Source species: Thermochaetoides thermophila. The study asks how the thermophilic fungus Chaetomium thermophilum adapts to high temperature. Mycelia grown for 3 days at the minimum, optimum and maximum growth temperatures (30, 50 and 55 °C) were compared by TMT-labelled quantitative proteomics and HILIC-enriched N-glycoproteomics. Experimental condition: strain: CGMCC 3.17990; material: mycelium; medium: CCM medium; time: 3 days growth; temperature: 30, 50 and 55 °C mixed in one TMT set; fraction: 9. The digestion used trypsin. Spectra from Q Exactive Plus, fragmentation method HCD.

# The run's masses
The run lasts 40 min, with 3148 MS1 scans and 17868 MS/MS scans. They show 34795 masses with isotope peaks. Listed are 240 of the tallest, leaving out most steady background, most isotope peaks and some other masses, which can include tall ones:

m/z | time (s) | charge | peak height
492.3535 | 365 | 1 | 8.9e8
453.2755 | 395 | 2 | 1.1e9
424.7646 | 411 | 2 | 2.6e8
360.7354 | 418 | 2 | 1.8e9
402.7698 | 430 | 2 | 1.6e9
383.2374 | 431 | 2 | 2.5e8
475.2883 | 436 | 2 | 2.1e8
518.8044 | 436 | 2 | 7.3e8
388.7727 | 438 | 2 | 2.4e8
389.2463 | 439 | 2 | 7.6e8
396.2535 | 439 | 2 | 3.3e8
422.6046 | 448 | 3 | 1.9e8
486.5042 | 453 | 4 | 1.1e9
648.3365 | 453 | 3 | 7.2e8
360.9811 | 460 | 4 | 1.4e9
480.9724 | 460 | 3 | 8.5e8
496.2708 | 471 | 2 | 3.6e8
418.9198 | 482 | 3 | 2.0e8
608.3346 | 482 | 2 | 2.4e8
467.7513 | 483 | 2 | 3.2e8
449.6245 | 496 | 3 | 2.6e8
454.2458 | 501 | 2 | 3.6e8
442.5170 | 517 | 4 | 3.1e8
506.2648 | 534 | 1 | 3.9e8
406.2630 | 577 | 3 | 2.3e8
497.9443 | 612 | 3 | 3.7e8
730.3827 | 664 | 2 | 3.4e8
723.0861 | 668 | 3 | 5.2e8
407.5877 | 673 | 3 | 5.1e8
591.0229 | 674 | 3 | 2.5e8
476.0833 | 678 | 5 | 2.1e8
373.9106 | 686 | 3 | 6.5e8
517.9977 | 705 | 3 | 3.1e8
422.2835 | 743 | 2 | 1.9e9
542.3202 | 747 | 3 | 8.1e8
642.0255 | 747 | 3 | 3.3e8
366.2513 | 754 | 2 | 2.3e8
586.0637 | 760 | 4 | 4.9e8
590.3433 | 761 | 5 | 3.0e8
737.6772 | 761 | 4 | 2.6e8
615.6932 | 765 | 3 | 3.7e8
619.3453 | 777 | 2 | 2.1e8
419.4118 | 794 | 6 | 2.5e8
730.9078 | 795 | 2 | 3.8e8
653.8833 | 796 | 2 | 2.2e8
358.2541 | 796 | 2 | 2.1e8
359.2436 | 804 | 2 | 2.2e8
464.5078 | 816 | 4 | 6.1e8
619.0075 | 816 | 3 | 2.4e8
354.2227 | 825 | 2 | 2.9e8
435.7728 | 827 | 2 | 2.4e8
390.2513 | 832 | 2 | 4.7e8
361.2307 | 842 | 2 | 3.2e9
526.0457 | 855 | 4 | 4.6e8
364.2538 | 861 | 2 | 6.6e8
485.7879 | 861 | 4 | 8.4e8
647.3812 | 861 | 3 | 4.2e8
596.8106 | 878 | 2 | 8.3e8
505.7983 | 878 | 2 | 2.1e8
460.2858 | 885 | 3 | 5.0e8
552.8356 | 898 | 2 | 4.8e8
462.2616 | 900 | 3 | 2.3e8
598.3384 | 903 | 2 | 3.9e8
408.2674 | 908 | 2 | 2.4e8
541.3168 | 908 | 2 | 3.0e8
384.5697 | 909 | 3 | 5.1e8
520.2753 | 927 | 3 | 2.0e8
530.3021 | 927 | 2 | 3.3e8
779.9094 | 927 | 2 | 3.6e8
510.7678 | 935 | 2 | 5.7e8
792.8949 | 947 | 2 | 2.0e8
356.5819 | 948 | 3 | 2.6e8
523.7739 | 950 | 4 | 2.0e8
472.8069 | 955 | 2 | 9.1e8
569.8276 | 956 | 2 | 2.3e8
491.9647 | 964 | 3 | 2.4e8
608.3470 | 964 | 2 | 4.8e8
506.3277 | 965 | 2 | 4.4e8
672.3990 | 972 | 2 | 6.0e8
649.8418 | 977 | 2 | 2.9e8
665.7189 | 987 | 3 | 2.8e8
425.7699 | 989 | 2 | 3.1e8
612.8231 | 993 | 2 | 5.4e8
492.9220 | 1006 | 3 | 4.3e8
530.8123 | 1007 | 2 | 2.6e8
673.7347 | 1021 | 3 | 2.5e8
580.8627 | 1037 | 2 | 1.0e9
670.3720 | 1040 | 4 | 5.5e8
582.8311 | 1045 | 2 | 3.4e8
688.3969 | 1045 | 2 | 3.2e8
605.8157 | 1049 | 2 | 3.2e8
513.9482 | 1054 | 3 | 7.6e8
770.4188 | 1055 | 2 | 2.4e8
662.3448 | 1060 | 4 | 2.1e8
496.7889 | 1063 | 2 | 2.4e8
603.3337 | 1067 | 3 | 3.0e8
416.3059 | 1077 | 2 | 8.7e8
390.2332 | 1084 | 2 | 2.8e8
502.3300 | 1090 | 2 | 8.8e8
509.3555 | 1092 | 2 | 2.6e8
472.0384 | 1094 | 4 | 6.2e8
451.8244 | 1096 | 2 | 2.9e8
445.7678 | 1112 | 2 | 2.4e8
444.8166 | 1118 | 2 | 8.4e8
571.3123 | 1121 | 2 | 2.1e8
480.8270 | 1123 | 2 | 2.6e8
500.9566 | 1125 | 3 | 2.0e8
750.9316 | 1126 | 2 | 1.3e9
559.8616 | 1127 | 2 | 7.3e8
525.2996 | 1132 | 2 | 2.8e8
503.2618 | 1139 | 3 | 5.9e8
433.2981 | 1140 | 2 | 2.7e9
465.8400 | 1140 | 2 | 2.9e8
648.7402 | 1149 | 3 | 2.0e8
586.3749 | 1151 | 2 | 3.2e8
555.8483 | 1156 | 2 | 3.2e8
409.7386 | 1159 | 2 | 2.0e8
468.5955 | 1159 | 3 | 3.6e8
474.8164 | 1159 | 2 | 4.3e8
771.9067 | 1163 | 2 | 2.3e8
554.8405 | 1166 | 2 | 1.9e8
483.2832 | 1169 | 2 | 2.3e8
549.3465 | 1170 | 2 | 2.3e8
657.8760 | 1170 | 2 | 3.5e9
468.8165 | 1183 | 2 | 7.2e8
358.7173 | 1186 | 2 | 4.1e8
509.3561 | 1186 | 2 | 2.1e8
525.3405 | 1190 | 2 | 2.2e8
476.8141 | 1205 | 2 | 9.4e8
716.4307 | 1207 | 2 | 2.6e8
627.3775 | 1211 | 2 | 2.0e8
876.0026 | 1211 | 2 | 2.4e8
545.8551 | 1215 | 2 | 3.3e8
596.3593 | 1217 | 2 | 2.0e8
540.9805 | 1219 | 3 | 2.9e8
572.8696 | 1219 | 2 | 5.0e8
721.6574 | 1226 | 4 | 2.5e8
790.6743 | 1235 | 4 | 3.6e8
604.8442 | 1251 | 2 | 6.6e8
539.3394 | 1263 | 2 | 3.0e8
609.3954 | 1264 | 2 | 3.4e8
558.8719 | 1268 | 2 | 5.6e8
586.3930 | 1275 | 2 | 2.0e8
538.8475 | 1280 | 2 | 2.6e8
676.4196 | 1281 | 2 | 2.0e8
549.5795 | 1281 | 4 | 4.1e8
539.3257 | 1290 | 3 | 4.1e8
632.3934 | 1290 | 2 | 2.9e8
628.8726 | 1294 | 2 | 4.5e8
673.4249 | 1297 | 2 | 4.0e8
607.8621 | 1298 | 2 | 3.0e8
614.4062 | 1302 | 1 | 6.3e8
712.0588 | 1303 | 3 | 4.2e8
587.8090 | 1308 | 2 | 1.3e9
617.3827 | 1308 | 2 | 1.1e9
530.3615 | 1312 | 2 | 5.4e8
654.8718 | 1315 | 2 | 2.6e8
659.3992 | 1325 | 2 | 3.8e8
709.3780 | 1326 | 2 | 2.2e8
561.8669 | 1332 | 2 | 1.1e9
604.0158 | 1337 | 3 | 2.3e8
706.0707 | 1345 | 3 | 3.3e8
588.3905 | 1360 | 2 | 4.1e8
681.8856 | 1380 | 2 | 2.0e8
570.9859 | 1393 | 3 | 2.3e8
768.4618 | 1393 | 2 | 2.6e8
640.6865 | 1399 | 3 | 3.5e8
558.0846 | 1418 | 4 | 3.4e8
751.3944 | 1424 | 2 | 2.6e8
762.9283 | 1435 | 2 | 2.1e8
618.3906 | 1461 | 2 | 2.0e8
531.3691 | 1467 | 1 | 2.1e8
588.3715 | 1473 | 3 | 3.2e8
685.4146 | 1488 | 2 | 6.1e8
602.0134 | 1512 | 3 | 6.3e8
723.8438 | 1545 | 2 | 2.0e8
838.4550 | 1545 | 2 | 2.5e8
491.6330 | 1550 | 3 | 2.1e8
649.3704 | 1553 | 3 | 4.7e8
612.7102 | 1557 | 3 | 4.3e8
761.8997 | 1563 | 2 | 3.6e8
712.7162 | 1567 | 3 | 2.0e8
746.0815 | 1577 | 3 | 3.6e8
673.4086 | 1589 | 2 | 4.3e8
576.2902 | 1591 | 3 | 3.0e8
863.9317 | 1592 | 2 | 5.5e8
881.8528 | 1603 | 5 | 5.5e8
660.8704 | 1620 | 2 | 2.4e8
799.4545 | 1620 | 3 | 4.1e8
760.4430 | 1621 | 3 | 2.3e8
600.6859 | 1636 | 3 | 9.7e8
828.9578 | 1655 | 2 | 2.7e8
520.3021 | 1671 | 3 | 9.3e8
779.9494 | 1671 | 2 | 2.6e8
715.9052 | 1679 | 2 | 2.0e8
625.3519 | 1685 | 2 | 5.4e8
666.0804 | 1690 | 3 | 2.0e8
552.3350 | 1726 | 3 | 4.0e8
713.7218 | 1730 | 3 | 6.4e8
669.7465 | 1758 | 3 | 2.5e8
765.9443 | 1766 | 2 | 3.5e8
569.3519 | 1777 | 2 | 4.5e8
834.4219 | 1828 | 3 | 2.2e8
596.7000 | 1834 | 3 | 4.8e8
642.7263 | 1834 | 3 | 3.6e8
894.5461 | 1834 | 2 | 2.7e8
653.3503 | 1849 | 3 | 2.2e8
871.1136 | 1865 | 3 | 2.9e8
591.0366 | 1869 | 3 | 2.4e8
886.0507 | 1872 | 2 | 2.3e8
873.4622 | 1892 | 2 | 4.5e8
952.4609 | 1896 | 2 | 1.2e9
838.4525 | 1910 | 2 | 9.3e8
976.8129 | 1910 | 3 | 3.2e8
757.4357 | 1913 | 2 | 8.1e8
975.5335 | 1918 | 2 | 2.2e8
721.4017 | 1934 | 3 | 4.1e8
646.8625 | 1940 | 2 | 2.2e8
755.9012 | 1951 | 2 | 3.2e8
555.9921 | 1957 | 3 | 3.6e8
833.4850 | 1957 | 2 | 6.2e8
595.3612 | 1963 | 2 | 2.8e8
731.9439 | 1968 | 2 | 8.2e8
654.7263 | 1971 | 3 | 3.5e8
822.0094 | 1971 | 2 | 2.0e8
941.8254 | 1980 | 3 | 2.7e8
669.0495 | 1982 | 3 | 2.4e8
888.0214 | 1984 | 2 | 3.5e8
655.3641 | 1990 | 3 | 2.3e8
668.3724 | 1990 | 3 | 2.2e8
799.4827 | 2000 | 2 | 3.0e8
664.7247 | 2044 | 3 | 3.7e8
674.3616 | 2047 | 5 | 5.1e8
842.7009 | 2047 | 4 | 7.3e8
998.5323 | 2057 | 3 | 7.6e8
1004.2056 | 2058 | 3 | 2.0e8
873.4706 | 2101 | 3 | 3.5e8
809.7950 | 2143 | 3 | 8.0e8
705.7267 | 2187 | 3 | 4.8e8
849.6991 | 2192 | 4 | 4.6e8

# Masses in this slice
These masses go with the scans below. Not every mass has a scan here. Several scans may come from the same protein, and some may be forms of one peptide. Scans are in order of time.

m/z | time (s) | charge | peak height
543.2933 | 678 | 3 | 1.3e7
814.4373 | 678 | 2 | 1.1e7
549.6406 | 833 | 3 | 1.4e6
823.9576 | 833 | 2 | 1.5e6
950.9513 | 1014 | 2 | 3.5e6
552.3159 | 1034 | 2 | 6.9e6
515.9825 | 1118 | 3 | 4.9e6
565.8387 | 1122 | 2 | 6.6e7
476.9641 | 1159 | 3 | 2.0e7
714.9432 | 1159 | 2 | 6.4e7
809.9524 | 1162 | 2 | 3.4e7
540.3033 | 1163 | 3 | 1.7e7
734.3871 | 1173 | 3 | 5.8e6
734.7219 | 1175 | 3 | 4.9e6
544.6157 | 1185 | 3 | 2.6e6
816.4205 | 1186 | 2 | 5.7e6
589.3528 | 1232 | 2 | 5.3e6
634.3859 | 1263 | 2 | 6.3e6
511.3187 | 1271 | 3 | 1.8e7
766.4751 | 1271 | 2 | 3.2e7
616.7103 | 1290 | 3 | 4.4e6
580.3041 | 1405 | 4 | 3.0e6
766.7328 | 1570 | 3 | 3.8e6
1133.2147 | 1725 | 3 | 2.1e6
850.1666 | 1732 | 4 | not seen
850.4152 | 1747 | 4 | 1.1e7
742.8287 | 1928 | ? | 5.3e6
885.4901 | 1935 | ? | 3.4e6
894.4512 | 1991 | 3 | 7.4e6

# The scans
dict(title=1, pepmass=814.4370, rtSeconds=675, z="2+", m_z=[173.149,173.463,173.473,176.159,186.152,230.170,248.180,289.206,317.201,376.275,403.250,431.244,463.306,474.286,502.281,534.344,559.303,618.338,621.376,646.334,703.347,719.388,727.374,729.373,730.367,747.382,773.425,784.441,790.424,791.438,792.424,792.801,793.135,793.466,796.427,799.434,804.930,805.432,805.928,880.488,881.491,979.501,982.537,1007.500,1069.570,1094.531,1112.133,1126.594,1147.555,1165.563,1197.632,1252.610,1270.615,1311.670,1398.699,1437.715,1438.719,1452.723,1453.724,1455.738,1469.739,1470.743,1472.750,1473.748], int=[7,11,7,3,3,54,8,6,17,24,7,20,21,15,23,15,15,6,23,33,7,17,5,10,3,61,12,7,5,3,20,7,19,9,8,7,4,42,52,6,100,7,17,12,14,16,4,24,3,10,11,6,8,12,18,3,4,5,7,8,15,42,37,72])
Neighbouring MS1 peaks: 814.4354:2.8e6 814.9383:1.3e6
Ions assigned: 376.275 is y1 +K(+229.16) | 463.306 is y2 +S | 534.344 is y3 +A | 621.376 is y4 +S | 784.441 is y5 +Y | 881.491 is y6 +P | 982.537 is y7 +T | 1069.570 is y8 +S | 1126.594 is y9 +G | 1197.632 is y10 +A | 1311.670 is y11 +N | 317.201 is b1 +(+229.16)-S | 431.244 is b2 +N | 502.281 is b3 +A | 559.303 is b4 +G | 646.334 is b5 +S | 747.382 is b6 +T | 1007.500 is b8 +PY | 1094.531 is b9 +S | 1165.563 is b10 +A | 1252.610 is b11 +S | 729.373 is b6-H2O | 1147.555 is b10-H2O | 289.206 is a1 | 403.250 is a2 | 474.286 is a3 | 618.338 is a5 | 719.388 is a6 | 979.501 is a8 | 805.432 is prec-H2O²⁺ | 805.928 is prec-NH3²⁺ | 230.170 is tag ion
Candidates, best first:
* (+229.16)-SNAGSTPYSASK(+229.16), 0.99

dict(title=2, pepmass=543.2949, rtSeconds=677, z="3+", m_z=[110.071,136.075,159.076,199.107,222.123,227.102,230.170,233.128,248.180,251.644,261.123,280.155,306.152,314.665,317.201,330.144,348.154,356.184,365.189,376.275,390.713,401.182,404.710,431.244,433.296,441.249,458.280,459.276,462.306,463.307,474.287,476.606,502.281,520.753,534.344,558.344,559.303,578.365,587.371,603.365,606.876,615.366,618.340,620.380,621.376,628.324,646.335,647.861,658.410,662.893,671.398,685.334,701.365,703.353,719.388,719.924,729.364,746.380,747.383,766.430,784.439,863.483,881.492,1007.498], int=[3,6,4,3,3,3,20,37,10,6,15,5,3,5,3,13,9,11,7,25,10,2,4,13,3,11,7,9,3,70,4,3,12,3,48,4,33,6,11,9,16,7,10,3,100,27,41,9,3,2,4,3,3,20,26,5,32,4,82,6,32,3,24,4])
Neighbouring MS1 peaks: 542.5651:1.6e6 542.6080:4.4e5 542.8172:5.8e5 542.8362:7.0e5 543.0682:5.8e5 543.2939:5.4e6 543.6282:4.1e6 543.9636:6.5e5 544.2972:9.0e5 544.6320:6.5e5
The same neutral mass as scan 1, in a different charge state and at about the same time. Shared peaks include that scan's b6, b8, y1, y2, y3, y4, y5 and y6.
Ions assigned: 376.275 is y1 +K(+229.16) | 463.307 is y2 +S | 534.344 is y3 +A | 621.376 is y4 +S | 784.439 is y5 +Y | 881.492 is y6 +P | 441.249 is y6²⁺ | 317.201 is b1 +(+229.16)-S | 431.244 is b2 +N | 502.281 is b3 +A | 559.303 is b4 +G | 646.335 is b5 +S | 747.383 is b6 +T | 1007.498 is b8 +PY | 603.365 is y4-H2O | 766.430 is y5-H2O | 863.483 is y6-H2O | 628.324 is b5-H2O | 729.364 is b6-H2O | 474.287 is a3 | 618.340 is a5 | 719.388 is a6 | 159.076 is int(SA) | 199.107 is int(TP) | 233.128 is int(PY-CO) | 261.123 is int(PY) | 330.144 is int(PYS-H2O) | 348.154 is int(PYS) | 136.075 is imm Y | 230.170 is tag ion
Candidates, best first:
* (+229.16)-SNAGSTPYSASK(+229.16), 0.99

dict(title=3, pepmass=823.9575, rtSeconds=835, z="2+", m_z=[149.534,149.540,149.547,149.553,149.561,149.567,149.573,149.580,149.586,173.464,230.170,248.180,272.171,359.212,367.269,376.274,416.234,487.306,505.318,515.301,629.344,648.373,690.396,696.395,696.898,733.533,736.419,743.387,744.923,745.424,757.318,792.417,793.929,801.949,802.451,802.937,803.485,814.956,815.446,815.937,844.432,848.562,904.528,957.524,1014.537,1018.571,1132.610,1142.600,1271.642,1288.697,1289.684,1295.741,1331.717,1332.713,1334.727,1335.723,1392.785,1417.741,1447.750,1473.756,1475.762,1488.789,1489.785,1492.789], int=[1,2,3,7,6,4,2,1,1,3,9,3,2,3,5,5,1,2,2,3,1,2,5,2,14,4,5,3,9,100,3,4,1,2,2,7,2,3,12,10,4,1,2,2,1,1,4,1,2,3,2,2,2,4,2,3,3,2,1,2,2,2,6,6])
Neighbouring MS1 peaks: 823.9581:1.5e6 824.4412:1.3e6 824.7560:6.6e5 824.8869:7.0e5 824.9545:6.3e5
Ions assigned: 376.274 is y1 +K(+229.16) | 505.318 is y2 +E | 690.396 is y4 +GQ | 803.485 is y5 +L | 904.528 is y6 +T | 1018.571 is y7 +N | 1132.610 is y8 +N | 1288.697 is y10 +GV | 359.212 is b1 +(+229.16)-E | 416.234 is b2 +G | 515.301 is b3 +V | 629.344 is b4 +N | 743.387 is b5 +N | 844.432 is b6 +T | 957.524 is b7 +L | 1014.537 is b8 +G | 1142.600 is b9 +Q | 1271.642 is b10 +E | 487.306 is a3 | 814.956 is prec-H2O²⁺ | 815.446 is prec-NH3²⁺ | 230.170 is tag ion
Candidates, best first:
* (+229.16)-EGVNNTLGQEK(+229.16), 0.99

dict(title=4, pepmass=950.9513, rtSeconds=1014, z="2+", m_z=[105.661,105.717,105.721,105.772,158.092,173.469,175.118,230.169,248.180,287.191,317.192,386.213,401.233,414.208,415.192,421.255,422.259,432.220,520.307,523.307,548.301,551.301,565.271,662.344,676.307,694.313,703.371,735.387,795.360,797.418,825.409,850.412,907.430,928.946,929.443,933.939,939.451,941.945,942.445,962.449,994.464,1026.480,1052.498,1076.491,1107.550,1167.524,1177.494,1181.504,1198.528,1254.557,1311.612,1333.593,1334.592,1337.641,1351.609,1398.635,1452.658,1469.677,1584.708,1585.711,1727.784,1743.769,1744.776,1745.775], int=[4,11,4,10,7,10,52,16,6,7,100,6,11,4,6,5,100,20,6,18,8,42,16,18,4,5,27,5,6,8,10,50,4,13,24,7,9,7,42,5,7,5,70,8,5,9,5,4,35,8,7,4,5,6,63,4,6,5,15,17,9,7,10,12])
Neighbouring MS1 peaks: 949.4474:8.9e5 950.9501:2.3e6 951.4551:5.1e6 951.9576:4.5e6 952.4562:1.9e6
Ions assigned: 175.118 is y1 +R | 317.192 is y3 +AA | 432.220 is y4 +N(+0.98) | 703.371 is y7 +ISA | 962.449 is y10 +SGD | 1076.491 is y11 +N | 287.191 is b1 +(+229.16)-G | 401.233 is b2 +N | 548.301 is b3 +F | 662.344 is b4 +N | 825.409 is b5 +Y | 939.451 is b6 +N | 1026.480 is b7 +S | 1198.528 is b9 +GD | 1311.612 is b10 +I | 1398.635 is b11 +S | 1469.677 is b12 +A | 1584.708 is b13 +N(+0.98) | 158.092 is y1-NH3 | 414.208 is y4-H2O | 415.192 is y4-NH3 | 1181.504 is b9-NH3 | 1452.658 is b12-NH3 | 520.307 is a3 | 941.945 is prec-H2O²⁺ | 942.445 is prec-NH3²⁺ | 230.169 is tag ion | 1585.711 is b13 isotope
Candidates, best first:
* (+229.16)-GNFNYNSGDISAN(+0.98)AAR, 0.99

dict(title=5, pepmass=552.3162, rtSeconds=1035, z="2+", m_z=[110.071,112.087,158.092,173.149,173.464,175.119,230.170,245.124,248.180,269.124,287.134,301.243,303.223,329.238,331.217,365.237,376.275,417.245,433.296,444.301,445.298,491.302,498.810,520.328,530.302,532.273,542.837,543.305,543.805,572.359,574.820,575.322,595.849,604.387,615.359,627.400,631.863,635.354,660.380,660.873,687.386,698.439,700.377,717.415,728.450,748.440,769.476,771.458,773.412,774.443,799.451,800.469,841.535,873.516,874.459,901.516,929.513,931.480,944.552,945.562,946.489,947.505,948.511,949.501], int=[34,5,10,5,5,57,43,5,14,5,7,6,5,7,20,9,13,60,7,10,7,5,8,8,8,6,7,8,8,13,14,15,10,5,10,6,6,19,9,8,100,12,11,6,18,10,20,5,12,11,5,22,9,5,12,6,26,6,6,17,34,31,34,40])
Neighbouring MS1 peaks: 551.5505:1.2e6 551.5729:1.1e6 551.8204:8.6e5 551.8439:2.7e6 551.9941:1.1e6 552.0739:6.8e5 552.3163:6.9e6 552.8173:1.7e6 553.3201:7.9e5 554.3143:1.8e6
Ions assigned: 175.119 is y1 +R | 417.245 is y3 +LE | 532.273 is y4 +D | 773.412 is y6 +LQ | 331.217 is b1 +(+229.16)-T | 444.301 is b2 +L | 572.359 is b3 +Q | 687.386 is b4 +D | 800.469 is b5 +L | 929.513 is b6 +E | 158.092 is y1-NH3 | 287.134 is y2-NH3 | 303.223 is a1 | 901.516 is a6 | 543.305 is prec-H2O²⁺ | 543.805 is prec-NH3²⁺ | 112.087 is imm R-NH3 | 230.170 is tag ion
Candidates, best first:
* (+229.16)-TLQDLER, 0.99

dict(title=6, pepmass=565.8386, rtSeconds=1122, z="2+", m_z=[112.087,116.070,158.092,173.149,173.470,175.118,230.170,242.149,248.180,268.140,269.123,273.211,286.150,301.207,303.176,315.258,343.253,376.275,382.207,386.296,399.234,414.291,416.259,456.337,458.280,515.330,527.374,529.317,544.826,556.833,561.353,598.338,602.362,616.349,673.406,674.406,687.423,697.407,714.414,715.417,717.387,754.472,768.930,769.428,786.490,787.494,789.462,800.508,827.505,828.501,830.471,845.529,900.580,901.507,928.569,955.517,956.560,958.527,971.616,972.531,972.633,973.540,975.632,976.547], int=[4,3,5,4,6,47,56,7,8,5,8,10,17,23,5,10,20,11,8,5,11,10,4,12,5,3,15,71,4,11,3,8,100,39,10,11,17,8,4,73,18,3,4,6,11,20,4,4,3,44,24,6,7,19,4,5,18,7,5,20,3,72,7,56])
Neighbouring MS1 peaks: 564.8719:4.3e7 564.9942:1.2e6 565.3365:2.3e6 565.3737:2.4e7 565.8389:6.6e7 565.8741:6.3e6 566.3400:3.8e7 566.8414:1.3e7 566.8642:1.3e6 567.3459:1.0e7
Ions assigned: 175.118 is y1 +R | 303.176 is y2 +Q | 416.259 is y3 +L | 515.330 is y4 +V | 602.362 is y5 +S | 717.387 is y6 +D | 830.471 is y7 +I | 301.207 is b1 +(+229.16)-A | 414.291 is b2 +I | 529.317 is b3 +D | 616.349 is b4 +S | 715.417 is b5 +V | 828.501 is b6 +L | 956.560 is b7 +Q | 158.092 is y1-NH3 | 286.150 is y2-NH3 | 399.234 is y3-NH3 | 598.338 is b4-H2O | 697.407 is b5-H2O | 273.211 is a1 | 386.296 is a2 | 687.423 is a5 | 800.508 is a6 | 928.569 is a7 | 556.833 is prec-H2O²⁺ | 242.149 is int(LQ) | 112.087 is imm R-NH3 | 230.170 is tag ion
Candidates, best first:
* (+229.16)-AIDSVLQR, 0.99

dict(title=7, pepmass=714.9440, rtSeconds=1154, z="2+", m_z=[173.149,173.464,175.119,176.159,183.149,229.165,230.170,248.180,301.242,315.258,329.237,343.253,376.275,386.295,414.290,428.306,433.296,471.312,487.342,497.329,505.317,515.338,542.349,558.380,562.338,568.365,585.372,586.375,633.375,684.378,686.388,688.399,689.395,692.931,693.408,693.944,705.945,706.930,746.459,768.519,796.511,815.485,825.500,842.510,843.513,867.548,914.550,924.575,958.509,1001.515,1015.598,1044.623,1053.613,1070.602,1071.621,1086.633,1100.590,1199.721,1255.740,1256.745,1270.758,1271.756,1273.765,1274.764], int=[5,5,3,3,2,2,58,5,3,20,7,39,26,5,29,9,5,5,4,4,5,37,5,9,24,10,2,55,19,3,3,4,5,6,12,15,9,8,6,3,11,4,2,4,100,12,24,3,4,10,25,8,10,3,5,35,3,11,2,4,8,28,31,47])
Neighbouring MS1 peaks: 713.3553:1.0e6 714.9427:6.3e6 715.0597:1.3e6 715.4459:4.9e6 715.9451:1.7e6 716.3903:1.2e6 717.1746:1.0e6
Ions assigned: 376.275 is y1 +K(+229.16) | 505.317 is y2 +E | 562.338 is y3 +G | 633.375 is y4 +A | 746.459 is y5 +L | 843.513 is y6 +P | 914.550 is y7 +A | 1015.598 is y8 +T | 1086.633 is y9 +A | 343.253 is b1 +(+229.16)-L | 414.290 is b2 +A | 515.338 is b3 +T | 586.375 is b4 +A | 796.511 is b6 +PL | 867.548 is b7 +A | 924.575 is b8 +G | 1053.613 is b9 +E | 825.500 is y6-H2O | 497.329 is b3-H2O | 568.365 is b4-H2O | 315.258 is a1 | 386.295 is a2 | 487.342 is a3 | 558.380 is a4 | 768.519 is a6 | 705.945 is prec-H2O²⁺ | 230.170 is tag ion
Candidates, best first:
* (+229.16)-LATAPLAGEK(+229.16), 0.99

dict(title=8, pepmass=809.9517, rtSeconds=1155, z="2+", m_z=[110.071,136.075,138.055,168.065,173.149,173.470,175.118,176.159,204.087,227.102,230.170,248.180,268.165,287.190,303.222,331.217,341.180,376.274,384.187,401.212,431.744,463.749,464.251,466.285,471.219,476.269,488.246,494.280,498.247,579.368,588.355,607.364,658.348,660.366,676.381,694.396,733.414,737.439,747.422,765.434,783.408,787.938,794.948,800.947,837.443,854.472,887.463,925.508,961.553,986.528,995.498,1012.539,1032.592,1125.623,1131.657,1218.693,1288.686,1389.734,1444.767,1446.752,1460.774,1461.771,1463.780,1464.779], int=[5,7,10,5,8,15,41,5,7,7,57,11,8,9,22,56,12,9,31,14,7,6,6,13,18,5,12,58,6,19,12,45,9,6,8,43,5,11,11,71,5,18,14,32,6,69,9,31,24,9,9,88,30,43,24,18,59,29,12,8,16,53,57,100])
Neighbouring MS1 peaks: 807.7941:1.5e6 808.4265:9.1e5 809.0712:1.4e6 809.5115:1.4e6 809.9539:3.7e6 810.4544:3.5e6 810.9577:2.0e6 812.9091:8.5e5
Ions assigned: 175.118 is y1 +R | 401.212 is y3 +PE | 488.246 is y4 +S | 658.348 is y6 +AV | 854.472 is y8 +PV | 925.508 is y9 +A | 1012.539 is y10 +S | 1125.623 is y11 +I | 1288.686 is y12 +Y | 331.217 is b1 +(+229.16)-T | 494.280 is b2 +Y | 607.364 is b3 +I | 694.396 is b4 +S | 765.434 is b5 +A | 961.553 is b7 +PV | 1032.592 is b8 +A | 1131.657 is b9 +V | 1218.693 is b10 +S | 384.187 is y3-NH3 | 471.219 is y4-NH3 | 837.443 is y8-NH3 | 476.269 is b2-H2O | 676.381 is b4-H2O | 747.422 is b5-H2O | 303.222 is a1 | 466.285 is a2 | 579.368 is a3 | 737.439 is a5 | 800.947 is prec-H2O²⁺ | 227.102 is int(PE) | 268.165 is int(APV) | 136.075 is imm Y | 230.170 is tag ion
Candidates, best first:
* (+229.16)-TYISAPVAVSPER, 0.99

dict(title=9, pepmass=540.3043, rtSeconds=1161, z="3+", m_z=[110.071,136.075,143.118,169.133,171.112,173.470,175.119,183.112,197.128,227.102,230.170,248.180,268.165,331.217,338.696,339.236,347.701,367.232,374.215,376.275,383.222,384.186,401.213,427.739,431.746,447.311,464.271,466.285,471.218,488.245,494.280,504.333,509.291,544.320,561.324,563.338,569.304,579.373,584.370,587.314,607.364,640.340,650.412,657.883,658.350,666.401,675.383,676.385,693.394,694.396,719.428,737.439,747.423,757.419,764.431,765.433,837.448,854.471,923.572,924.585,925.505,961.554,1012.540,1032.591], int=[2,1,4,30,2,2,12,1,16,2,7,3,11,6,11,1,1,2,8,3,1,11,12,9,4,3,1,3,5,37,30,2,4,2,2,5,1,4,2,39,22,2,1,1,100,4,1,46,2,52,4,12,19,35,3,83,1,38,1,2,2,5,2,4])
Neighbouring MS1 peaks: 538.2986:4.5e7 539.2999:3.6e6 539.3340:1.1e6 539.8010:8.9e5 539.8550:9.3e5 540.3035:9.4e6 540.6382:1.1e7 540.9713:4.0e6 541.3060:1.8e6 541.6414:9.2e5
Same neutral mass as scan 8, in a different charge state and at about the same time. Shared peaks include scan 8's b8, y1, y3, y4, y6, y8, y9 and y10.
Ions assigned: 175.119 is y1 +R | 401.213 is y3 +PE | 488.245 is y4 +S | 587.314 is y5 +V | 658.350 is y6 +A | 757.419 is y7 +V | 854.471 is y8 +P | 427.739 is y8²⁺ | 925.505 is y9 +A | 1012.540 is y10 +S | 331.217 is b1 +(+229.16)-T | 494.280 is b2 +Y | 607.364 is b3 +I | 694.396 is b4 +S | 765.433 is b5 +A | 961.554 is b7 +PV | 1032.591 is b8 +A | 384.186 is y3-NH3 | 471.218 is y4-NH3 | 569.304 is y5-H2O | 640.340 is y6-H2O | 837.448 is y8-NH3 | 676.385 is b4-H2O | 747.423 is b5-H2O | 466.285 is a2 | 579.373 is a3 | 666.401 is a4 | 737.439 is a5 | 143.118 is int(VA-CO) | 169.133 is int(PV-CO) | 171.112 is int(VA) | 197.128 is int(PV) | 227.102 is int(PE) | 268.165 is int(APV) | 367.232 is int(PVAV) | 136.075 is imm Y | 230.170 is tag ion
Candidates, best first:
* (+229.16)-TYISAPVAVSPER, 0.99

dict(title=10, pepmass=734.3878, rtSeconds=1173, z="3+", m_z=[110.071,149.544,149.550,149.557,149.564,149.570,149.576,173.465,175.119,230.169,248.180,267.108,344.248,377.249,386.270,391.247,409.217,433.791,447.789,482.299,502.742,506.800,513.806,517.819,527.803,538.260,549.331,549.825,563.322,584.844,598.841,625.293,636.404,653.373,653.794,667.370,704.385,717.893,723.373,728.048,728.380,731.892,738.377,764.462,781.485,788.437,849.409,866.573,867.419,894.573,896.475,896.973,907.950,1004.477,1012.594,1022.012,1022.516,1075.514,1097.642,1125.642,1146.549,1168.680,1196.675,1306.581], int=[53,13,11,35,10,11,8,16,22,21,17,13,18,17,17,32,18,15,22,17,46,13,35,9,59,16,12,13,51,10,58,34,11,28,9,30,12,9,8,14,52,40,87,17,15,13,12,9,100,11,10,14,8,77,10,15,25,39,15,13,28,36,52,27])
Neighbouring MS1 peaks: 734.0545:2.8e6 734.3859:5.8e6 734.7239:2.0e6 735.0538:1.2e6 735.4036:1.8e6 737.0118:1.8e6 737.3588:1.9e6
Ions assigned: 175.119 is y1 +R | 409.217 is y3 +FS | 538.260 is y4 +E | 625.293 is y5 +S | 738.377 is y6 +L | 867.419 is y7 +E | 1004.477 is y8 +H | 502.742 is y8²⁺ | 1075.514 is y9 +A | 1146.549 is y10 +A | 1306.581 is y11 +C(+57.02) | 653.794 is y11²⁺ | 907.950 is y16²⁺ | 386.270 is b1 +(+229.16)-R | 781.485 is b5 | 391.247 is b5²⁺ | 894.573 is b6 +L | 447.789 is b6²⁺ | 527.803 is b7²⁺ +C(+57.02) | 1125.642 is b8 +A | 563.322 is b8²⁺ | 1196.675 is b9 +A | 598.841 is b9²⁺ | 667.370 is b10²⁺ +H | 731.892 is b11²⁺ +E | 788.437 is b12²⁺ +L | 896.475 is b14²⁺ +SE | 849.409 is y7-H2O | 636.404 is b4-NH3 | 764.462 is b5-NH3 | 723.373 is b11-NH3²⁺ | 866.573 is a6 | 1097.642 is a8 | 1168.680 is a9 | 728.048 is prec-H2O³⁺ | 728.380 is prec-NH3³⁺ | 267.108 is int(HE) | 110.071 is imm H | 230.169 is tag ion | 896.973 is b14²⁺ isotope
Candidates, best first:
* (+229.16)-RPAVQLC(+57.02)AAHELSEFSR selected as M+1, 0.99

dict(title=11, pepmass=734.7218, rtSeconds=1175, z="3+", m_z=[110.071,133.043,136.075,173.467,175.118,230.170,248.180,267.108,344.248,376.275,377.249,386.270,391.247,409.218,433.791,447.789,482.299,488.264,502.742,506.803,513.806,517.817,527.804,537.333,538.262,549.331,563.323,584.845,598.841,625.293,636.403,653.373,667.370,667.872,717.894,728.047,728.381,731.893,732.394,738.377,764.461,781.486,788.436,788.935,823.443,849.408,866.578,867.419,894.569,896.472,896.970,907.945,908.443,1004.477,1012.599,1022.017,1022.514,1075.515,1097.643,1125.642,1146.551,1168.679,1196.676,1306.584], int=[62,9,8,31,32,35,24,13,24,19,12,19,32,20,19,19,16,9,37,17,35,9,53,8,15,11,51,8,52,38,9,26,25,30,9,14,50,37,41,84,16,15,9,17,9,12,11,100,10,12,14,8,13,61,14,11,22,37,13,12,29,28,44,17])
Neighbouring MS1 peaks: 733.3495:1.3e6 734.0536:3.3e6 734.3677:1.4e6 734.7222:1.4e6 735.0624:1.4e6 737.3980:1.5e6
Ions assigned: 175.118 is y1 +R | 409.218 is y3 +FS | 538.262 is y4 +E | 625.293 is y5 +S | 738.377 is y6 +L | 867.419 is y7 +E | 1004.477 is y8 +H | 502.742 is y8²⁺ | 1075.515 is y9 +A | 1146.551 is y10 +A | 1306.584 is y11 +C(+57.02) | 907.945 is y16²⁺ | 386.270 is b1 +(+229.16)-R | 781.486 is b5 | 391.247 is b5²⁺ | 894.569 is b6 +L | 447.789 is b6²⁺ | 527.804 is b7²⁺ +C(+57.02) | 1125.642 is b8 +A | 563.323 is b8²⁺ | 1196.676 is b9 +A | 598.841 is b9²⁺ | 667.370 is b10²⁺ +H | 731.893 is b11²⁺ +E | 788.436 is b12²⁺ +L | 896.472 is b14²⁺ +SE | 849.408 is y7-H2O | 537.333 is b3-NH3 | 636.403 is b4-NH3 | 764.461 is b5-NH3 | 823.443 is b13-NH3²⁺ | 866.578 is a6 | 1097.643 is a8 | 1168.679 is a9 | 728.047 is prec-H2O³⁺ | 728.381 is prec-NH3³⁺ | 267.108 is int(HE) | 110.071 is imm H | 133.043 is imm C(cam) | 230.170 is tag ion | 667.872 is b10²⁺ isotope | 732.394 is b11²⁺ isotope | 788.935 is b12²⁺ isotope | 896.970 is b14²⁺ isotope | 908.443 is y16²⁺ isotope
Candidates, best first:
* (+229.16)-RPAVQLC(+57.02)AAHELSEFSR selected as M+2, 0.99

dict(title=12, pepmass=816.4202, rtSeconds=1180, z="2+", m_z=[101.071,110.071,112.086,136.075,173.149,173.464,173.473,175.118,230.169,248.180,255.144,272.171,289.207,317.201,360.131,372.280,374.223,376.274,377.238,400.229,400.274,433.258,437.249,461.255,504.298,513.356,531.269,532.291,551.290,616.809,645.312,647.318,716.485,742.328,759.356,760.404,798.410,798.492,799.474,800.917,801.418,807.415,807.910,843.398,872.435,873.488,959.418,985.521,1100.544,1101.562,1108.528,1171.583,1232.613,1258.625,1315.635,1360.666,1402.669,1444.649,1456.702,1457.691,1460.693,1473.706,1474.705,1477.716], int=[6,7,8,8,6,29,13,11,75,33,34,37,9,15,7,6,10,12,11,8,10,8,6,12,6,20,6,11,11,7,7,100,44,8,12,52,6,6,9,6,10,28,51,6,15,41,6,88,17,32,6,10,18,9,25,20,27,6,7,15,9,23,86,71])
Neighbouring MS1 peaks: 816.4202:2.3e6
Ions assigned: 175.118 is y1 +R | 272.171 is y2 +P | 400.229 is y3 +Q | 531.269 is y4 +M | 645.312 is y5 +N | 759.356 is y6 +N | 872.435 is y7 +L | 985.521 is y8 +L | 1100.544 is y9 +D | 1171.583 is y10 +A | 1258.625 is y11 +S | 1315.635 is y12 +G | 317.201 is b1 +(+229.16)-S | 374.223 is b2 +G | 461.255 is b3 +S | 532.291 is b4 +A | 647.318 is b5 +D | 760.404 is b6 +L | 873.488 is b7 +L | 1101.562 is b9 +NN | 1232.613 is b10 +M | 1360.666 is b11 +Q | 255.144 is y2-NH3 | 742.328 is y6-NH3 | 289.207 is a1 | 433.258 is a3 | 504.298 is a4 | 807.415 is prec-H2O²⁺ | 807.910 is prec-NH3²⁺ | 360.131 is int(NNM) | 101.071 is imm Q | 112.086 is imm R-NH3 | 230.169 is tag ion
Candidates, best first:
* (+229.16)-SGSADLLNNMQPR, 0.99

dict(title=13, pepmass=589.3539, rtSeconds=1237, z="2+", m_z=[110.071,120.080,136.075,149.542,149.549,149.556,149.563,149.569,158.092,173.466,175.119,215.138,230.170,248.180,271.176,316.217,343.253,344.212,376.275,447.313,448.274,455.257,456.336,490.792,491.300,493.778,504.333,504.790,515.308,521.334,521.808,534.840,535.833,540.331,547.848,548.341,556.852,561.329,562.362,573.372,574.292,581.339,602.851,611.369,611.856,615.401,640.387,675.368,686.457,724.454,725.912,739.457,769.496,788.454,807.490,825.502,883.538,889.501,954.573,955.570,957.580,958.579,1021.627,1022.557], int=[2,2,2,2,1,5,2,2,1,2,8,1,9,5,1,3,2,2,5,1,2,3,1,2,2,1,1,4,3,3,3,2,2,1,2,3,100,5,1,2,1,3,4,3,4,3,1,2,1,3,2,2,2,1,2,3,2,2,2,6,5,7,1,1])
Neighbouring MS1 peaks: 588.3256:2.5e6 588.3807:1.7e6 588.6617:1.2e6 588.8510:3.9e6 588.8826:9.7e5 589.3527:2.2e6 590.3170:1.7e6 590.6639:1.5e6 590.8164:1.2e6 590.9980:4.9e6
Ions assigned: 175.119 is y1 +R | 573.372 is y5 | 686.457 is y6 +L | 344.212 is b1 +(+229.16)-N | 675.368 is b4 +M(+15.99)LA | 788.454 is b5 +L | 889.501 is b6 +T | 158.092 is y1-NH3 | 271.176 is y2-NH3 | 769.496 is y7-CH4SO | 540.331 is b3-CH4SO | 611.369 is b4-CH4SO | 724.454 is b5-CH4SO | 825.502 is b6-CH4SO | 316.217 is a1 | 556.852 is prec-CH4SO²⁺ | 230.170 is tag ion
Candidates, best first:
* (+229.16)-NM(+15.99)LALTLR selected as M+1, 0.90

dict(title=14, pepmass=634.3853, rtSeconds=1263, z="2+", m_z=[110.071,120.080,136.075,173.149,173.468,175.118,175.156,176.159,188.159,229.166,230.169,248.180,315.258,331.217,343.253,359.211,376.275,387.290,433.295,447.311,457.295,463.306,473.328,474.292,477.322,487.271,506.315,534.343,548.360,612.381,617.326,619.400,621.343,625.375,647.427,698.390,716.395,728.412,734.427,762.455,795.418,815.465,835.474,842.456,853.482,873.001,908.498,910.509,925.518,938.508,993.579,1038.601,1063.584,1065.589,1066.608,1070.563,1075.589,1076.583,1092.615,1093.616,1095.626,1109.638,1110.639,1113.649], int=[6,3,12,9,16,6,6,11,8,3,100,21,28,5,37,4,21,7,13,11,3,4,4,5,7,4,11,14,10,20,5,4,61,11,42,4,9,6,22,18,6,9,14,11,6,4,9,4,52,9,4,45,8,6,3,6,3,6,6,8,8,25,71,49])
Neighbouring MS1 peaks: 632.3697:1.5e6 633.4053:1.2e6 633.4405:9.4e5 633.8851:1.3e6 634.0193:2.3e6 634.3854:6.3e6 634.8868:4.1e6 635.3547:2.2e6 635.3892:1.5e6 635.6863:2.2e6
Ions assigned: 376.275 is y1 +K(+229.16) | 447.311 is y2 +A | 534.343 is y3 +S | 647.427 is y4 +I | 762.455 is y5 +D | 925.518 is y6 +Y | 343.253 is b1 +(+229.16)-L | 506.315 is b2 +Y | 621.343 is b3 +D | 734.427 is b4 +I | 908.498 is y6-NH3 | 315.258 is a1 | 625.375 is prec-H2O²⁺ | 136.075 is imm Y | 230.169 is tag ion
Candidates, best first:
* (+229.16)-LYDISAK(+229.16), 0.55
* (+229.16)-LYDSIAK(+229.16), 0.20
Two adjacent residues could be the other way round.

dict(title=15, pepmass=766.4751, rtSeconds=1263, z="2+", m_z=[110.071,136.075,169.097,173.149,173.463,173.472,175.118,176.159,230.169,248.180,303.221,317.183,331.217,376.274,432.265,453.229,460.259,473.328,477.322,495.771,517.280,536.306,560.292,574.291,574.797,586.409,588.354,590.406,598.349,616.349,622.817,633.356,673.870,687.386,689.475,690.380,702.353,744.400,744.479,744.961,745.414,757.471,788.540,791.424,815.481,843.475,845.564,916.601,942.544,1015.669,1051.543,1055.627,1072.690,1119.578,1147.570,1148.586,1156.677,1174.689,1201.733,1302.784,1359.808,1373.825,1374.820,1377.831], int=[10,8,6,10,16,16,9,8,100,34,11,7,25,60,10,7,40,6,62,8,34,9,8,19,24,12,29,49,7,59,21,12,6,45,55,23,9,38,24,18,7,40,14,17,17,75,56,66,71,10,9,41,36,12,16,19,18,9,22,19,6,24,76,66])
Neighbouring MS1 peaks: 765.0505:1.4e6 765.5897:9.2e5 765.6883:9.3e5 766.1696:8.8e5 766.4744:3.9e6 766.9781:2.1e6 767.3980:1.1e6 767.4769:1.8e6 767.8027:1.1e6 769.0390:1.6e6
Ions assigned: 376.274 is y1 +K(+229.16) | 477.322 is y2 +T | 590.406 is y3 +I | 689.475 is y4 +V | 788.540 is y5 +V | 845.564 is y6 +G | 916.601 is y7 +A | 1015.669 is y8 +V | 1072.690 is y9 +G | 1201.733 is y10 +E | 331.217 is b1 +(+229.16)-T | 460.259 is b2 +E | 517.280 is b3 +G | 616.349 is b4 +V | 687.386 is b5 +A | 744.400 is b6 +G | 843.475 is b7 +V | 942.544 is b8 +V | 1055.627 is b9 +I | 1156.677 is b10 +T | 303.221 is a1 | 432.265 is a2 | 588.354 is a4 | 815.481 is a7 | 757.471 is prec-H2O²⁺ | 230.169 is tag ion
Candidates, best first:
* (+229.16)-TEGVAGVVITK(+229.16), 0.99

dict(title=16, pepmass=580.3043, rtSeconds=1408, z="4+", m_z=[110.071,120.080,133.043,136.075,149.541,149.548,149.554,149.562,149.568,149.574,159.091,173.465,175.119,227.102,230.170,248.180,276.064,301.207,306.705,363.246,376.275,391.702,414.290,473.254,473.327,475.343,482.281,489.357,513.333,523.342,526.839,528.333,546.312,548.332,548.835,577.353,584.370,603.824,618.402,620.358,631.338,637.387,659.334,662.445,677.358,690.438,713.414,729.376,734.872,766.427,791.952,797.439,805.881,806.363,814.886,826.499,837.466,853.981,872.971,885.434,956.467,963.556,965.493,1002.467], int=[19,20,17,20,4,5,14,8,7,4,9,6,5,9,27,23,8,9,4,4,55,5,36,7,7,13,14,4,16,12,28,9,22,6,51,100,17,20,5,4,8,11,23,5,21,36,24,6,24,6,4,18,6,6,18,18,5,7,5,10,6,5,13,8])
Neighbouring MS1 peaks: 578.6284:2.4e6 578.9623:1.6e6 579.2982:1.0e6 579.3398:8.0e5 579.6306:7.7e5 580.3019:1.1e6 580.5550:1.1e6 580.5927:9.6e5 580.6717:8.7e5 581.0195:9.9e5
Ions assigned: 376.275 is y1 +K(+229.16) | 513.333 is y2 +H | 584.370 is y3 +A | 713.414 is y4 +E | 826.499 is y5 +L | 963.556 is y6 +H | 482.281 is y6²⁺ | 546.312 is y8²⁺ +GA | 603.824 is y9²⁺ +D | 677.358 is y10²⁺ +F | 734.872 is y11²⁺ +D | 814.886 is y12²⁺ +C(+57.02) | 301.207 is b1 +(+229.16)-A | 414.290 is b2 +I | 577.353 is b3 +Y | 690.438 is b4 +I | 965.493 is b6 +C(+57.02)D | 805.881 is y12-H2O²⁺ | 662.445 is a4 | 276.064 is int(C(+57.02)D) | 110.071 is imm H | 120.080 is imm F | 133.043 is imm C(cam) | 136.075 is imm Y | 230.170 is tag ion
Candidates, best first:
* (+229.16)-AIYIC(+57.02)DFDGAHLEAHK(+229.16), 0.99

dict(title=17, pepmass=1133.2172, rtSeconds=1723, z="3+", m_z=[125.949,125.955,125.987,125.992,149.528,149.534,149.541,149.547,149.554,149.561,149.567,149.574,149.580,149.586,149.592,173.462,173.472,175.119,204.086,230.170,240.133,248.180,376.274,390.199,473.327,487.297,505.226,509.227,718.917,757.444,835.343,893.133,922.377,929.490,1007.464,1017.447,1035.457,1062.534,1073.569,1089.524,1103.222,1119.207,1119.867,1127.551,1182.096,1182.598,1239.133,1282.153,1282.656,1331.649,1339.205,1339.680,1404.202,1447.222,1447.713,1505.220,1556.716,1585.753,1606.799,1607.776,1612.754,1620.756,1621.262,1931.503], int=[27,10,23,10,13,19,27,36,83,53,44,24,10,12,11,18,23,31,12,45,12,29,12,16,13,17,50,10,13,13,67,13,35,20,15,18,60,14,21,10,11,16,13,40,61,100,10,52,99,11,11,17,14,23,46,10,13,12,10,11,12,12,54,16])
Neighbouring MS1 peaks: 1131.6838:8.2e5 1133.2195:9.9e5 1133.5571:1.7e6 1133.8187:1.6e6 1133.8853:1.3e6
Ions assigned: 175.119 is y1 +R | 487.297 is y4 +QAI | 1073.569 is y9 | 1062.534 is y19²⁺ | 1182.096 is y22²⁺ +PAA | 1282.153 is y24²⁺ +SI | 1447.222 is y27²⁺ +SQD | 390.199 is b1 +(+229.16)-C(+57.02) | 505.226 is b2 +D | 835.343 is b5 +SQD | 922.377 is b6 +S | 1035.457 is b7 +I | 1606.799 is y14-NH3 | 1017.447 is b7-H2O | 1007.464 is a7 | 1127.551 is prec-NH3³⁺ | 240.133 is int(PAA) | 230.170 is tag ion | 1182.598 is y22²⁺ isotope | 1282.656 is y24²⁺ isotope | 1447.713 is y27²⁺ isotope
Candidates, best first:
* (+229.16)-C(+57.02)DSQDSIPAAAC(+57.02)AVVSSGYRPNVFEQAIR, 0.90

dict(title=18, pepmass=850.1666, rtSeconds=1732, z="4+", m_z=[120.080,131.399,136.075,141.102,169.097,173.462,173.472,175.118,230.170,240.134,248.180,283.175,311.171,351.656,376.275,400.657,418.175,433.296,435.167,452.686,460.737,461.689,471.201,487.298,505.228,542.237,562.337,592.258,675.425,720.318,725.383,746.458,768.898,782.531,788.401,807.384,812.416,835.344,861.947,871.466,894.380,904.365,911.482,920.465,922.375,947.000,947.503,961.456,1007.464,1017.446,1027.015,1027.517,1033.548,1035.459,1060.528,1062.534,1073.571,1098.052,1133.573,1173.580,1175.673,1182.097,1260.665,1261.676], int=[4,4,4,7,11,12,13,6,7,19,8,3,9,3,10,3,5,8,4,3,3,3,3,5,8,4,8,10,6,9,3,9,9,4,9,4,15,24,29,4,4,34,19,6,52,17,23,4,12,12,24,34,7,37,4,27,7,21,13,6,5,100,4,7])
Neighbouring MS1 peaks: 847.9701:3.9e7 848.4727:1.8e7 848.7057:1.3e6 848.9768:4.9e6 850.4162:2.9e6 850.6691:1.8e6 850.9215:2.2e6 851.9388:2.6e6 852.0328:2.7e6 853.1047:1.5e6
The same neutral mass as scan 17, at another charge and at about the same time. Shared peaks include scan 17's b5, b6, b7, y1, y4, y9, y19²⁺ and y22²⁺.
Ions assigned: 175.118 is y1 +R | 487.298 is y4 +QAI | 1073.571 is y9 | 725.383 is y12²⁺ +GYR | 768.898 is y13²⁺ +S | 812.416 is y14²⁺ +S | 861.947 is y15²⁺ +V | 911.482 is y16²⁺ +V | 947.000 is y17²⁺ +A | 1027.015 is y18²⁺ +C(+57.02) | 1062.534 is y19²⁺ +A | 1098.052 is y20²⁺ +A | 1133.573 is y21²⁺ +A | 1182.097 is y22²⁺ +P | 788.401 is y22³⁺ | 505.228 is b2 +(+229.16)-C(+57.02)D | 592.258 is b3 +S | 720.318 is b4 +Q | 835.344 is b5 +D | 922.375 is b6 +S | 1035.459 is b7 +I | 1173.580 is y22-NH3²⁺ | 904.365 is b6-H2O | 1017.446 is b7-H2O | 894.380 is a6 | 1007.464 is a7 | 141.102 is int(PA-CO) | 169.097 is int(PA) | 240.134 is int(PAA) | 311.171 is int(PNV) | 471.201 is int(PAAAC(+57.02)) | 542.237 is int(PAAAC(+57.02)A) | 120.080 is imm F | 136.075 is imm Y | 230.170 is tag ion | 947.503 is y17²⁺ isotope | 1027.517 is y18²⁺ isotope
Candidates, best first:
* (+229.16)-C(+57.02)DSQDSIPAAAC(+57.02)AVVSSGYRPNVFEQAIR, 0.99

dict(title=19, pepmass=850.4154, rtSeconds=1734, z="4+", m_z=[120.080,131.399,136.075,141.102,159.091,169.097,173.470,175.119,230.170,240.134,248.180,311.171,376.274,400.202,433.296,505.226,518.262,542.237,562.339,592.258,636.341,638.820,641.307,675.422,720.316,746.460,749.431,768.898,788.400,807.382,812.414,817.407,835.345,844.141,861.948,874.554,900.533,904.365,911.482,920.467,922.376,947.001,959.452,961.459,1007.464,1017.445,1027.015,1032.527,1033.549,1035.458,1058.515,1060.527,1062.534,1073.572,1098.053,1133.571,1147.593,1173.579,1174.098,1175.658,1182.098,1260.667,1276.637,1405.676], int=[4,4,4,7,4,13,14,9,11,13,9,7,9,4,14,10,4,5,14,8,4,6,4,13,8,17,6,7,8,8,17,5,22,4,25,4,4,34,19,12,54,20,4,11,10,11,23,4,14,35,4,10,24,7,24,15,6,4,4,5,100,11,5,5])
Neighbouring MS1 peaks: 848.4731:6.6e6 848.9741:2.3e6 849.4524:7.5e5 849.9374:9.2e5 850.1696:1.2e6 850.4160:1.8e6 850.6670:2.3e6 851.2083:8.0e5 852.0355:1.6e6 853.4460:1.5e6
Ions assigned: 175.119 is y1 +R | 1073.572 is y9 | 768.898 is y13²⁺ | 812.414 is y14²⁺ +S | 861.948 is y15²⁺ +V | 911.482 is y16²⁺ +V | 947.001 is y17²⁺ +A | 1027.015 is y18²⁺ +C(+57.02) | 1062.534 is y19²⁺ +A | 1098.053 is y20²⁺ +A | 1133.571 is y21²⁺ +A | 1182.098 is y22²⁺ +P | 788.400 is y22³⁺ | 505.226 is b2 +(+229.16)-C(+57.02)D | 592.258 is b3 +S | 720.316 is b4 +Q | 835.345 is b5 +D | 922.376 is b6 +S | 1035.458 is b7 +I | 1173.579 is y22-NH3²⁺ | 904.365 is b6-H2O | 1017.445 is b7-H2O | 1007.464 is a7 | 141.102 is int(PA-CO) | 169.097 is int(PA) | 240.134 is int(PAA) | 311.171 is int(PNV) | 542.237 is int(PAAAC(+57.02)A) | 120.080 is imm F | 136.075 is imm Y | 230.170 is tag ion
Candidates, best first:
* (+229.16)-C(+57.02)DSQDSIPAAAC(+57.02)AVVSSGYRPNVFEQAIR selected as M+1, 0.99

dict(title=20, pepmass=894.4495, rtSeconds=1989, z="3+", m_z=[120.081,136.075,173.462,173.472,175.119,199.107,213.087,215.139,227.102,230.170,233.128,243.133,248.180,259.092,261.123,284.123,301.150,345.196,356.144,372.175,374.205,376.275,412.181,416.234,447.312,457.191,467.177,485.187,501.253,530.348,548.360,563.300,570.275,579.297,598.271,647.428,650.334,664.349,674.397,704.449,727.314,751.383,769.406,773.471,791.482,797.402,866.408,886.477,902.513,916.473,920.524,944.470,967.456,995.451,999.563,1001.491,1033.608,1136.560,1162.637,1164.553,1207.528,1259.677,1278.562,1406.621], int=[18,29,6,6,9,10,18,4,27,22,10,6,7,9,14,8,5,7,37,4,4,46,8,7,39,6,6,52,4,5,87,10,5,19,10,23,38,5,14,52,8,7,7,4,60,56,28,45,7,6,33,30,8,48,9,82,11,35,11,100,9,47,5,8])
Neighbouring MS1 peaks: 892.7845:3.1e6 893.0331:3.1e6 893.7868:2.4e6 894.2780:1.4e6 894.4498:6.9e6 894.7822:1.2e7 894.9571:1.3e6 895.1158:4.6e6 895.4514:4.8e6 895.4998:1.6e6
Ions assigned: 376.275 is y1 +K(+229.16) | 447.312 is y2 +A | 548.360 is y3 +T | 647.428 is y4 +V | 704.449 is y5 +G | 791.482 is y6 +S | 920.524 is y7 +E | 1033.608 is y8 +L | 345.196 is b1 +(+229.16)-D | 416.234 is b2 +A | 579.297 is b3 +Y | 650.334 is b4 +A | 797.402 is b5 +F | 944.470 is b6 +F | 1001.491 is b7 +G | 1164.553 is b8 +Y | 530.348 is y3-H2O | 773.471 is y6-H2O | 902.513 is y7-H2O | 769.406 is a5 | 916.473 is a6 | 1136.560 is a8 | 199.107 is int(PE-CO) | 215.139 is int(EL-CO) | 227.102 is int(PE) | 233.128 is int(YP-CO) | 243.133 is int(EL) | 259.092 is int(EE) | 261.123 is int(YP) | 356.144 is int(PEE) | 372.175 is int(EEL) | 485.187 is int(PEEE) | 598.271 is int(PEEEL) | 727.314 is int(PEEELE) | 120.081 is imm F | 136.075 is imm Y | 230.170 is tag ion
Candidates, best first:
* (+229.16)-DAYAFFGYPEEELESGVTAK(+229.16), 0.99

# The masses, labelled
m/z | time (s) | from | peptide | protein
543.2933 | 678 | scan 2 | (+229.16)-SNAGSTPYSASK(+229.16) | Uncharacterized protein (G0RZ45)
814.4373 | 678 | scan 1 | (+229.16)-SNAGSTPYSASK(+229.16) | Uncharacterized protein (G0RZ45)
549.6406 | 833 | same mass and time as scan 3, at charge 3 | (+229.16)-EGVNNTLGQEK(+229.16) | Uncharacterized protein (G0S2G0)
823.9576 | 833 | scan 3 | (+229.16)-EGVNNTLGQEK(+229.16) | Uncharacterized protein (G0S2G0)
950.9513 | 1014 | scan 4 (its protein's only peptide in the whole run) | (+229.16)-GNFNYNSGDISAN(+0.98)AAR | Beta-xylanase (G0SBF1) (rests on one peptide)
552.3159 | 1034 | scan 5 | (+229.16)-TLQDLER | Uncharacterized protein (G0S2G0)
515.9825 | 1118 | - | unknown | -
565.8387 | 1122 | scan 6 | (+229.16)-AIDSVLQR | Synaptobrevin homolog YKT6 (G0S6C4)
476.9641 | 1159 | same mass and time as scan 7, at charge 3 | (+229.16)-LATAPLAGEK(+229.16) | Eukaryotic translation initiation factor 3 subunit F (G0SDJ3)
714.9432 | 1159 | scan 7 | (+229.16)-LATAPLAGEK(+229.16) | Eukaryotic translation initiation factor 3 subunit F (G0SDJ3)
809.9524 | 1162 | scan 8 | (+229.16)-TYISAPVAVSPER | Eukaryotic translation initiation factor 3 subunit F (G0SDJ3)
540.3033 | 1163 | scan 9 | (+229.16)-TYISAPVAVSPER | Eukaryotic translation initiation factor 3 subunit F (G0SDJ3)
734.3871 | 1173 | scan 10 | (+229.16)-RPAVQLC(+57.02)AAHELSEFSR selected as M+1 | Synaptobrevin homolog YKT6 (G0S6C4)
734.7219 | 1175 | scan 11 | (+229.16)-RPAVQLC(+57.02)AAHELSEFSR selected as M+2 | Synaptobrevin homolog YKT6 (G0S6C4)
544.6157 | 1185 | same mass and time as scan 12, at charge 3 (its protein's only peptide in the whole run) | (+229.16)-SGSADLLNNMQPR | Anthranilate phosphoribosyltransferase-like protein (G0S6G1) (rests on one peptide)
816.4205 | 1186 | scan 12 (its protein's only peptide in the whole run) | (+229.16)-SGSADLLNNMQPR | Anthranilate phosphoribosyltransferase-like protein (G0S6G1) (rests on one peptide)
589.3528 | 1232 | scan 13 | (+229.16)-NM(+15.99)LALTLR selected as M+1 | Eukaryotic translation initiation factor 3 subunit F (G0SDJ3)
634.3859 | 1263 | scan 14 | (+229.16)-LYDISAK(+229.16) (uncertain) | -
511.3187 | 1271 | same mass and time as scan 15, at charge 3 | (+229.16)-TEGVAGVVITK(+229.16) | Synaptobrevin homolog YKT6 (G0S6C4)
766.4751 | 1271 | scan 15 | (+229.16)-TEGVAGVVITK(+229.16) | Synaptobrevin homolog YKT6 (G0S6C4)
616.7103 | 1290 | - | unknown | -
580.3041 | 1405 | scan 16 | (+229.16)-AIYIC(+57.02)DFDGAHLEAHK(+229.16) | Uncharacterized protein (G0RZ45)
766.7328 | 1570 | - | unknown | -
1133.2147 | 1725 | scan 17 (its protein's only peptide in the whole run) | (+229.16)-C(+57.02)DSQDSIPAAAC(+57.02)AVVSSGYRPNVFEQAIR | Copper transport protein (G0SFS9) (rests on one peptide)
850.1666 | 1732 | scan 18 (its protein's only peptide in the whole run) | (+229.16)-C(+57.02)DSQDSIPAAAC(+57.02)AVVSSGYRPNVFEQAIR | Copper transport protein (G0SFS9) (rests on one peptide)
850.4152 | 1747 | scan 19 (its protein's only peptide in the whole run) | (+229.16)-C(+57.02)DSQDSIPAAAC(+57.02)AVVSSGYRPNVFEQAIR selected as M+1 | Copper transport protein (G0SFS9) (rests on one peptide)
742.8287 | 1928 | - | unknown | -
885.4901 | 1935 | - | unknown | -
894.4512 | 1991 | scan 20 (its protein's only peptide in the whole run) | (+229.16)-DAYAFFGYPEEELESGVTAK(+229.16) | Uncharacterized protein (G0SGJ6) (rests on one peptide)

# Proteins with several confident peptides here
- Scans 1, 2 and 16: 2 peptides of Uncharacterized protein (CTHT_0001660, G0RZ45, Chaetomium thermophilum). These scans cover residues 65-80 and 190-201 of its 304 residues.
- Scans 3 and 5: 2 peptides of Uncharacterized protein (CTHT_0017100, G0S2G0, Chaetomium thermophilum). These scans cover residues 187-193 and 199-209 of its 756 residues.
- Scans 6, 10, 11 and 15: 3 peptides of Synaptobrevin homolog YKT6 (CTHT_0026260, G0S6C4, Chaetomium thermophilum). These scans cover residues 14-30, 72-82 and 156-163 of its 198 residues.
- Scans 7, 8, 9 and 13: 3 peptides of Eukaryotic translation initiation factor 3 subunit F (CTHT_0051990, G0SDJ3, Chaetomium thermophilum). These scans cover residues 99-106, 163-175 and 304-313 of its 384 residues.